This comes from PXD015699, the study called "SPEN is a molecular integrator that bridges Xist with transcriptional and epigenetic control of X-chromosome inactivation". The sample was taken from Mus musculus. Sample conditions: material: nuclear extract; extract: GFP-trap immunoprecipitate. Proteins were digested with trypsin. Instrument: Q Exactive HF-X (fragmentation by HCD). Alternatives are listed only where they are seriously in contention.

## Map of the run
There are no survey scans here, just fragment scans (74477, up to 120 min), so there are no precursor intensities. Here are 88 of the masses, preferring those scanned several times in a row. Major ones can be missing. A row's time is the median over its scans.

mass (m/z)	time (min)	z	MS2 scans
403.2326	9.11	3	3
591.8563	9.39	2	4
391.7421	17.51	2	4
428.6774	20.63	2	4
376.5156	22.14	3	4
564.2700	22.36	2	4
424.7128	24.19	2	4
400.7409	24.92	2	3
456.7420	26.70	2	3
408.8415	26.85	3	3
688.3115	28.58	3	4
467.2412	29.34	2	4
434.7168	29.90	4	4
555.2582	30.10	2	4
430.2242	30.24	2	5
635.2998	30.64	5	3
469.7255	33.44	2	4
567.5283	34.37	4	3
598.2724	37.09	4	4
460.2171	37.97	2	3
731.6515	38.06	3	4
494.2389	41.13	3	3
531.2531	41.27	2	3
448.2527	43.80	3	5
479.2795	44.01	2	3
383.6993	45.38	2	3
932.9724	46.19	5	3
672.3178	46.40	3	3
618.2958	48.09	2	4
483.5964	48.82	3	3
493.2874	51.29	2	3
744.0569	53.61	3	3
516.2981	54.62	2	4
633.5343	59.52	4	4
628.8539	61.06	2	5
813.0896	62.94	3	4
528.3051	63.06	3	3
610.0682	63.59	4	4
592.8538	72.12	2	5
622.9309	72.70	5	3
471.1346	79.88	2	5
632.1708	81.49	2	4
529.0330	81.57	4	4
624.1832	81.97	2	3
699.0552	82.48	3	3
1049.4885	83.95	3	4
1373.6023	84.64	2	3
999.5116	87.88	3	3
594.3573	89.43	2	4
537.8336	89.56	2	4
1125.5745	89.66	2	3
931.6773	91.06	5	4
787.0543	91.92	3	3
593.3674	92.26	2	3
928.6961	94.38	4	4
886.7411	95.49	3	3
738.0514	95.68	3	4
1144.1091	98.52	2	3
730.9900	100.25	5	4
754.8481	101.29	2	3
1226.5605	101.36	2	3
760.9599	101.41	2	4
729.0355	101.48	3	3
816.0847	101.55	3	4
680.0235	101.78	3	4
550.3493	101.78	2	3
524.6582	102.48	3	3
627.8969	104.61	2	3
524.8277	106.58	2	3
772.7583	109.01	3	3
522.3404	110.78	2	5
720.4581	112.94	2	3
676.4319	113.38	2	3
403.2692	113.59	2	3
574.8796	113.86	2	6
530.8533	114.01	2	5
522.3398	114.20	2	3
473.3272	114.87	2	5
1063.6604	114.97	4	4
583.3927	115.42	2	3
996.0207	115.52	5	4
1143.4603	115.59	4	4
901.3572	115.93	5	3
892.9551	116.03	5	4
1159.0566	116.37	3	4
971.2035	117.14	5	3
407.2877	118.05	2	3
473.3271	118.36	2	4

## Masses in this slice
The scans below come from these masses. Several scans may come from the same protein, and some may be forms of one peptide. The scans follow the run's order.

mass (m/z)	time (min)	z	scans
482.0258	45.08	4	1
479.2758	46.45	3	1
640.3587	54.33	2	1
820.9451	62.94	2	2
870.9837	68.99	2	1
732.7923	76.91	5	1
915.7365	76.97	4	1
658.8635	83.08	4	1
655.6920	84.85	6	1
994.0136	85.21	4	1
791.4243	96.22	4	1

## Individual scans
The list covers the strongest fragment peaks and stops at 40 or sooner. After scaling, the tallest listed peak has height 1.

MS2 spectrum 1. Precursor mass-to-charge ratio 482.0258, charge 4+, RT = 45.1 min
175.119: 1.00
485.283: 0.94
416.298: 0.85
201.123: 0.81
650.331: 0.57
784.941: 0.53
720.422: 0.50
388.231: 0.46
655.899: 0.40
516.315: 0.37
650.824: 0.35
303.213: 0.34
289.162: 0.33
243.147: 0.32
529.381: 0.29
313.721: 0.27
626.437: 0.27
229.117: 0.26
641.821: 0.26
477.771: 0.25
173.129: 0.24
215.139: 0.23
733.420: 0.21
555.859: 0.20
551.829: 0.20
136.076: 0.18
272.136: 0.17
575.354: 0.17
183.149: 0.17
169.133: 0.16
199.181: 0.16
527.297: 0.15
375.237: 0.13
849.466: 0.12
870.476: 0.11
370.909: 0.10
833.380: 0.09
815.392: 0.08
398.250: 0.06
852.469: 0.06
Interpretation: KDLEEAEGRLASPLLKR (prob. 0.99)
Protein: Delta-1-pyrroline-5-carboxylate synthase (Aldh18a1, Q9Z110)
Assignments: y1 = 175.12, internal DL-28 = 201.12, internal DL = 229.12, y2 = 303.21, y5^2 = 313.72, y10^3 = 370.91, internal GRLA = 398.25, y3 = 416.30, precursor-17^4 = 477.77, y4 = 529.38, y10^2 = 555.86, y5 = 626.44, b12-17^2 = 641.82, b12^2 = 650.33, y12^2 = 655.90, y13^2 = 720.42, y14^2 = 784.94

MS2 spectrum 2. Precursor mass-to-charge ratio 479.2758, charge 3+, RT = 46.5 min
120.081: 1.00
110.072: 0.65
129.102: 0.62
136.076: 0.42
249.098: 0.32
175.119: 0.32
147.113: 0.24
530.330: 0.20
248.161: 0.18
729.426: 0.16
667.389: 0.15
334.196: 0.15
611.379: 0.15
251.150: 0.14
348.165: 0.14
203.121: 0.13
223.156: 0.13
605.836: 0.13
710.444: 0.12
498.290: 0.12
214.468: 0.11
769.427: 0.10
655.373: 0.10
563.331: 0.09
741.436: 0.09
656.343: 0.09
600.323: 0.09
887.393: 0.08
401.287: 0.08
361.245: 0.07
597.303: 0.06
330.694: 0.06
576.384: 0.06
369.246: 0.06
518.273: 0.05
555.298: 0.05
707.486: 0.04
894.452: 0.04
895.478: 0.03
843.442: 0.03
Interpretation: RNLNGTLHELLR (prob. 0.99)
Protein: Delta-1-pyrroline-5-carboxylate synthase (Aldh18a1, Q9Z110)
Assignments: immonium H = 110.07, y1 = 175.12, y5^2 = 334.20, y3 = 401.29, b9^2 = 518.27, y4 = 530.33, b5 = 555.30, b6 = 656.34, y5 = 667.39, a7 = 741.44, b7 = 769.43

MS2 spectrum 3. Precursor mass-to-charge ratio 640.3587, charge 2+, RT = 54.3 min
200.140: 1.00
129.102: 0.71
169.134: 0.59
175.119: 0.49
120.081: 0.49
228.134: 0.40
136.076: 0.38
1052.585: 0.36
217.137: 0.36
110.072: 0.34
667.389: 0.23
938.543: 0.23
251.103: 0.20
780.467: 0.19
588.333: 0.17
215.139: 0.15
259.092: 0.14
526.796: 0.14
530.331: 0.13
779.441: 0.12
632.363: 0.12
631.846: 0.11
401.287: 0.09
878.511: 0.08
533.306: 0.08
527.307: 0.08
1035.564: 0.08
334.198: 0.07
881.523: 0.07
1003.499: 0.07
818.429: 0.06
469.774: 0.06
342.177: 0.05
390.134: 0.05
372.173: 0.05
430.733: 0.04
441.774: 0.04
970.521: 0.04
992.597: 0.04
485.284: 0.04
Relative to scan 2, the neutral mass is about 156.10 Da lighter. Shared peaks include scan 2's y1, y3, y4, y5 and y5^2.
Interpretation: NLNGTLHELLR (prob. 0.99)
Protein: Delta-1-pyrroline-5-carboxylate synthase (Aldh18a1, Q9Z110)
Assignments: immonium H = 110.07, y1 = 175.12, a2 = 200.14, internal TL = 215.14, b2 = 228.13, y5^2 = 334.20, b3 = 342.18, y3 = 401.29, y8^2 = 469.77, y9^2 = 526.80, y4 = 530.33, precursor-17^2 = 631.85, y5 = 667.39, y6 = 780.47, y7 = 881.52, y8 = 938.54, y9-17 = 1035.56, y9 = 1052.59

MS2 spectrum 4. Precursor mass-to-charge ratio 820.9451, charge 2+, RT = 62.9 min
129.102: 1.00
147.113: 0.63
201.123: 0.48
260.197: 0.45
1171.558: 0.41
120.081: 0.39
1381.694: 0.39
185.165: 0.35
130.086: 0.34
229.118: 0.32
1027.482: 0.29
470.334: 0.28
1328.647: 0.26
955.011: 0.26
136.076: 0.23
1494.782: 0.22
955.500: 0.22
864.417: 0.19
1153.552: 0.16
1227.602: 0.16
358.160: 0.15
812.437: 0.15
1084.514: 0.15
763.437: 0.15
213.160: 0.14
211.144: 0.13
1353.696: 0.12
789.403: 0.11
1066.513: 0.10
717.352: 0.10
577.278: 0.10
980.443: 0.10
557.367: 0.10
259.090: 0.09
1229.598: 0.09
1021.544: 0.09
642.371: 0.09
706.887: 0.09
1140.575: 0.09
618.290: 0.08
Interpretation: DLEEAEGRLASPLLK (prob. 0.99)
Protein: Delta-1-pyrroline-5-carboxylate synthase (Aldh18a1, Q9Z110)
Assignments: y1-18 = 129.10, y1-17 = 130.09, y1 = 147.11, a2 = 201.12, internal PL = 211.14, b2 = 229.12, internal EE = 259.09, y2 = 260.20, b3 = 358.16, y4 = 470.33, y5 = 557.37, b11-18^2 = 577.28, y12^2 = 642.37, y13^2 = 706.89, y14^2 = 763.44, precursor-17^2 = 812.44, b10-18 = 1066.51, b11-18 = 1153.55, b11 = 1171.56, a13 = 1353.70, b13 = 1381.69, b14 = 1494.78
Looks chimeric with: ASGVTSLYFVEEGQR, 2+, precursor 821.91. Ions: y6 = 717.35, y7 = 864.42, y8 = 1027.48, y9 = 1140.58, y10 = 1227.60, y11 = 1328.65

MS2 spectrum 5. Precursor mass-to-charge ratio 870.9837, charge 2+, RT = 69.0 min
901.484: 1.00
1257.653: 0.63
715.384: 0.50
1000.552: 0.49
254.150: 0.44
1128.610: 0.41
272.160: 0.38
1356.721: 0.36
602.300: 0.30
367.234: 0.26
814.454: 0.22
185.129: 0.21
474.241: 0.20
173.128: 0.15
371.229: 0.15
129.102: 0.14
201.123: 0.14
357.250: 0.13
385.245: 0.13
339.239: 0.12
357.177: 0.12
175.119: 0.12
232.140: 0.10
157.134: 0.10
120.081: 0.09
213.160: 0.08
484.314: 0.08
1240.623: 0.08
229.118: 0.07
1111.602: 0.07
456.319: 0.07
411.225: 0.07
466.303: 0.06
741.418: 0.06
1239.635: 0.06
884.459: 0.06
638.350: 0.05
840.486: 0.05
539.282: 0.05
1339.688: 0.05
Interpretation: LASIVEQVSVLQNQGR (prob. 0.99)
Protein: Delta-1-pyrroline-5-carboxylate synthase (Aldh18a1, Q9Z110)
Assignments: a2 = 157.13, internal SI-28 = 173.13, y1 = 175.12, b2 = 185.13, internal SI = 201.12, internal IV = 213.16, internal VE = 229.12, y2 = 232.14, b3-18 = 254.15, b3 = 272.16, internal VEQ = 357.18, a4 = 357.25, b4-18 = 367.23, internal ASIV = 371.23, b4 = 385.25, a5 = 456.32, b5-18 = 466.30, y4 = 474.24, b5 = 484.31, y5 = 602.30, y6 = 715.38, b7 = 741.42, y7 = 814.45, b8 = 840.49, y8-17 = 884.46, y8 = 901.48, y9 = 1000.55, y10 = 1128.61, y11-18 = 1239.64, y11-17 = 1240.62, y11 = 1257.65, y12-17 = 1339.69, y12 = 1356.72

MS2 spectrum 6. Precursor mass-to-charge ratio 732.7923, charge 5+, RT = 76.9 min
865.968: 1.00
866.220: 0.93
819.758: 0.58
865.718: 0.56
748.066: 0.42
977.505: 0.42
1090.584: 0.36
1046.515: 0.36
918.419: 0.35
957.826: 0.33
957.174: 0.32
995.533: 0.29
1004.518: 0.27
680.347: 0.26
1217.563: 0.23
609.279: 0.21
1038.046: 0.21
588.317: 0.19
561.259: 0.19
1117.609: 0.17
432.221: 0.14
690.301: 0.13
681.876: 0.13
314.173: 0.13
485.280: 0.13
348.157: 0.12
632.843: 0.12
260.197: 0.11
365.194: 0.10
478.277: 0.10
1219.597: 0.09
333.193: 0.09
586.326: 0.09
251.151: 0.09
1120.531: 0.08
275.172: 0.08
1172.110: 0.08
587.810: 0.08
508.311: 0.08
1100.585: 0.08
Interpretation: AEIINHLADLLTDQREEILLANKKDLEEAEGR (prob. 0.90)
Protein: Delta-1-pyrroline-5-carboxylate synthase (Aldh18a1, Q9Z110)
Assignments: b3 = 314.17, internal INH = 365.19, y4 = 432.22, internal IINH = 478.28, y5 = 561.26, y10^2 = 587.81, y12^2 = 680.35, y6 = 690.30, y21^3 = 819.76, y8 = 918.42, y25^3 = 957.17, b9 = 977.51, b18^2 = 1038.05, y9 = 1046.52, b10 = 1090.58, b29^3 = 1100.59

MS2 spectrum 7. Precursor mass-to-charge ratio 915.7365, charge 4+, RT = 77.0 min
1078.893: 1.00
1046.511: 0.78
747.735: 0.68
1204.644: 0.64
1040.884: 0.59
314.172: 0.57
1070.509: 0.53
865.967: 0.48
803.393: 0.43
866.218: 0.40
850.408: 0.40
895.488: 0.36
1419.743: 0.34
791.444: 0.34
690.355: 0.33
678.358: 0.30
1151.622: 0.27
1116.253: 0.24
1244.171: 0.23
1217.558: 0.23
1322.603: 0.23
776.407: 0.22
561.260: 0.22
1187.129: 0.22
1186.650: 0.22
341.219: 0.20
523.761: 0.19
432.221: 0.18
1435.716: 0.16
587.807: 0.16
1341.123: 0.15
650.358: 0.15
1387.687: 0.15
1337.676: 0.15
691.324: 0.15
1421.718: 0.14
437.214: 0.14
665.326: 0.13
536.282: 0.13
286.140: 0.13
Same neutral mass as scan 6, in a different charge state and at about the same time. Recurring here: scan 6's b3, y4, y5, y9 and y10^2.
Interpretation: AEIINHLADLLTDQREEILLANKKDLEEAEGR (prob. 0.90)
Protein: Delta-1-pyrroline-5-carboxylate synthase (Aldh18a1, Q9Z110)
Assignments: b3 = 314.17, internal IIN = 341.22, y4 = 432.22, internal HLAD = 437.21, y9^2 = 523.76, y5 = 561.26, y10^2 = 587.81, a6 = 650.36, b6 = 678.36, y19^3 = 747.74, b7 = 791.44, y7 = 803.39, y9 = 1046.51, y29^3 = 1116.25, b21^2 = 1186.65, b13 = 1419.74

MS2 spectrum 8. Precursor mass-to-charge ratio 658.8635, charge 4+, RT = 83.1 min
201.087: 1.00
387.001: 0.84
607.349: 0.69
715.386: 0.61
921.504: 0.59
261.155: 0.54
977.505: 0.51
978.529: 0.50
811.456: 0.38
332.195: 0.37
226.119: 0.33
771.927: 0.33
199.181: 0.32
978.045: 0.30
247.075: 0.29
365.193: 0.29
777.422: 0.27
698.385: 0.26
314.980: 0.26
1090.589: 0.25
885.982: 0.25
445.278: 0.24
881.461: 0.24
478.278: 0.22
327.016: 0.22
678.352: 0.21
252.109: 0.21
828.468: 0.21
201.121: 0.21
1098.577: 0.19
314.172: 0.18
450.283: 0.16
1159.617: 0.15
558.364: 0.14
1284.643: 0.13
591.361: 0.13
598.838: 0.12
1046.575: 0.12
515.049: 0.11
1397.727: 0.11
Against scan 6, the neutral mass is about 1027.50 Da lighter. Shared peaks include scan 6's b3, b9 and b10.
Interpretation: AEIINHLADLLTDQREEILLANK (prob. 0.99)
Protein: Delta-1-pyrroline-5-carboxylate synthase (Aldh18a1, Q9Z110)
Assignments: b2 = 201.09, internal NH = 252.11, y2 = 261.16, b3 = 314.17, y3 = 332.20, internal INH = 365.19, y4 = 445.28, internal IINH = 478.28, y5 = 558.36, y10-17^2 = 598.84, y10^2 = 607.35, b6 = 678.35, y12^2 = 715.39, y13^2 = 771.93, y21^3 = 811.46, y14^2 = 828.47, y15^2 = 885.98, y16^2 = 921.50, b9 = 977.51, y17^2 = 978.05, y18^2 = 1046.58, b10 = 1090.59

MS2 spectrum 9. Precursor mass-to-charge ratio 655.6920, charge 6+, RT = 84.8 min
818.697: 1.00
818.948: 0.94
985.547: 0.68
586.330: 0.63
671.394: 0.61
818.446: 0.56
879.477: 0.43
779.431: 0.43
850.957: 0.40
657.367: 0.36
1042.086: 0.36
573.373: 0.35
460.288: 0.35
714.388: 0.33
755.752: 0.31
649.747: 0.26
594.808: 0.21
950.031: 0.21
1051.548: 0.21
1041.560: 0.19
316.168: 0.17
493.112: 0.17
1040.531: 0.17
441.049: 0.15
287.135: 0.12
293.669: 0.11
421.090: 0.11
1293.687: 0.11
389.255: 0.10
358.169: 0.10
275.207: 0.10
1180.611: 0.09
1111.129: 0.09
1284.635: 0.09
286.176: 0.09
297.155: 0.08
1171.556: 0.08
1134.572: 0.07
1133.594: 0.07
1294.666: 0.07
Interpretation: MLATLEPEQRAEIINHLADLLTDQREEILLANKK (prob. 0.90)
Protein: Delta-1-pyrroline-5-carboxylate synthase (Aldh18a1, Q9Z110)
Assignments: y2 = 275.21, internal LAT = 286.18, b3 = 316.17, y4 = 460.29, y5 = 573.37, y17^3 = 657.37, y11^2 = 671.39, y13^2 = 779.43, y16^2 = 950.03, y17^2 = 985.55, y18^2 = 1042.09, b23^2 = 1294.67

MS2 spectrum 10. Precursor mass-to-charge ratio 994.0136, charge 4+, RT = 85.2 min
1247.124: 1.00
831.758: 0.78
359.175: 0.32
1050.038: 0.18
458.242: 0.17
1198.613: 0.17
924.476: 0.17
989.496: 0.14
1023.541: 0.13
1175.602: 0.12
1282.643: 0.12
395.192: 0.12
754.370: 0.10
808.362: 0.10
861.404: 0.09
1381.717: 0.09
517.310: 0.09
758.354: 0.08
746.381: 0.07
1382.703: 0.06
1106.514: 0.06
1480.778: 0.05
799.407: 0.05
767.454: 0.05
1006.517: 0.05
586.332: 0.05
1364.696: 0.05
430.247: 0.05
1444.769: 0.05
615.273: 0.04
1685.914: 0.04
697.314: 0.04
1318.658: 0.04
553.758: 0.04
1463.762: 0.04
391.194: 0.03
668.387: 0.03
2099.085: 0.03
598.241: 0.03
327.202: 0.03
Interpretation: MNIVPIVNTNDAVVPPAEPNSDLQGVISVKDNDSLAAR (prob. 0.90)
Protein: a variant or close relative of Delta-1-pyrroline-5-carboxylate synthase (Aldh18a1, Q9Z110)
Assignments: internal NIV = 327.20, b3 = 359.18, internal PPAE = 395.19, a4 = 430.25, b4 = 458.24, y5 = 517.31, b6 = 668.39, y7 = 746.38, b7 = 767.45, y23^3 = 799.41, y24^3 = 831.76, y8 = 861.40, y9 = 989.50, y20^2 = 1050.04, y11 = 1175.60, y23^2 = 1198.61, y24^2 = 1247.12, b12 = 1282.64, b13-17 = 1364.70, b13 = 1381.72, y14 = 1444.77, b14-17 = 1463.76, b14 = 1480.78, y16 = 1685.91, y20 = 2099.09

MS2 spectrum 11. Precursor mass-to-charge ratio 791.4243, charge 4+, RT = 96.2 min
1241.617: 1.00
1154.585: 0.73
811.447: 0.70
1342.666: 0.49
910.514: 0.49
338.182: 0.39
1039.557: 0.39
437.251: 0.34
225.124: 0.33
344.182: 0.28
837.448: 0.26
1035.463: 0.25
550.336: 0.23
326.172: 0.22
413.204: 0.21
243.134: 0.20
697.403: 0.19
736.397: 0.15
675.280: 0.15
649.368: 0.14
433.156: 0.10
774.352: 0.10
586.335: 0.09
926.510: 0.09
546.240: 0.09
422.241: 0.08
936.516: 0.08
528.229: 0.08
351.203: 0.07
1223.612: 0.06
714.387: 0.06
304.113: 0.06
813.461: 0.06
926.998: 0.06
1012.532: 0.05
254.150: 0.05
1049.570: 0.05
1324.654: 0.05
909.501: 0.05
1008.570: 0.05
Interpretation: LASIVEQVSVLQNQGREMMLVTSGAVAFGK (prob. 0.60); alternatively another sequence or form (prob. 0.40)
Protein: Delta-1-pyrroline-5-carboxylate synthase (Aldh18a1, Q9Z110), if the peptide is right
Assignments: b3-18 = 254.15, y3 = 351.20, y4 = 422.24, y7 = 649.37, y8 = 736.40, y9 = 837.45, b9-18 = 909.50, b17^2 = 926.51, y10 = 936.52, b10-18 = 1008.57

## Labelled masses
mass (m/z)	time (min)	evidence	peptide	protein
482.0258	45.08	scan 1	KDLEEAEGRLASPLLKR	Aldh18a1
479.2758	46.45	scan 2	RNLNGTLHELLR	Aldh18a1
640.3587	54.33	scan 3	NLNGTLHELLR	Aldh18a1
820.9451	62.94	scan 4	DLEEAEGRLASPLLK	Aldh18a1
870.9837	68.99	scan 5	LASIVEQVSVLQNQGR	Aldh18a1
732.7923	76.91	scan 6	AEIINHLADLLTDQREEILLANKKDLEEAEGR	Aldh18a1
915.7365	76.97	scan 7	AEIINHLADLLTDQREEILLANKKDLEEAEGR	Aldh18a1
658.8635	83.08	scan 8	AEIINHLADLLTDQREEILLANK	Aldh18a1
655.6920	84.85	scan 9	MLATLEPEQRAEIINHLADLLTDQREEILLANKK	Aldh18a1
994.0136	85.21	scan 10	MNIVPIVNTNDAVVPPAEPNSDLQGVISVKDNDSLAAR	a variant or close relative of Aldh18a1
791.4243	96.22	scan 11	LASIVEQVSVLQNQGREMMLVTSGAVAFGK (uncertain)	Aldh18a1, if the peptide is right

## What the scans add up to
- Scans 1, 2, 3, 4, 5, 6, 7, 8, 9 and 10: 9 peptides of Delta-1-pyrroline-5-carboxylate synthase (Aldh18a1, Q9Z110) or of its close relatives. Scan 11 may belong here too.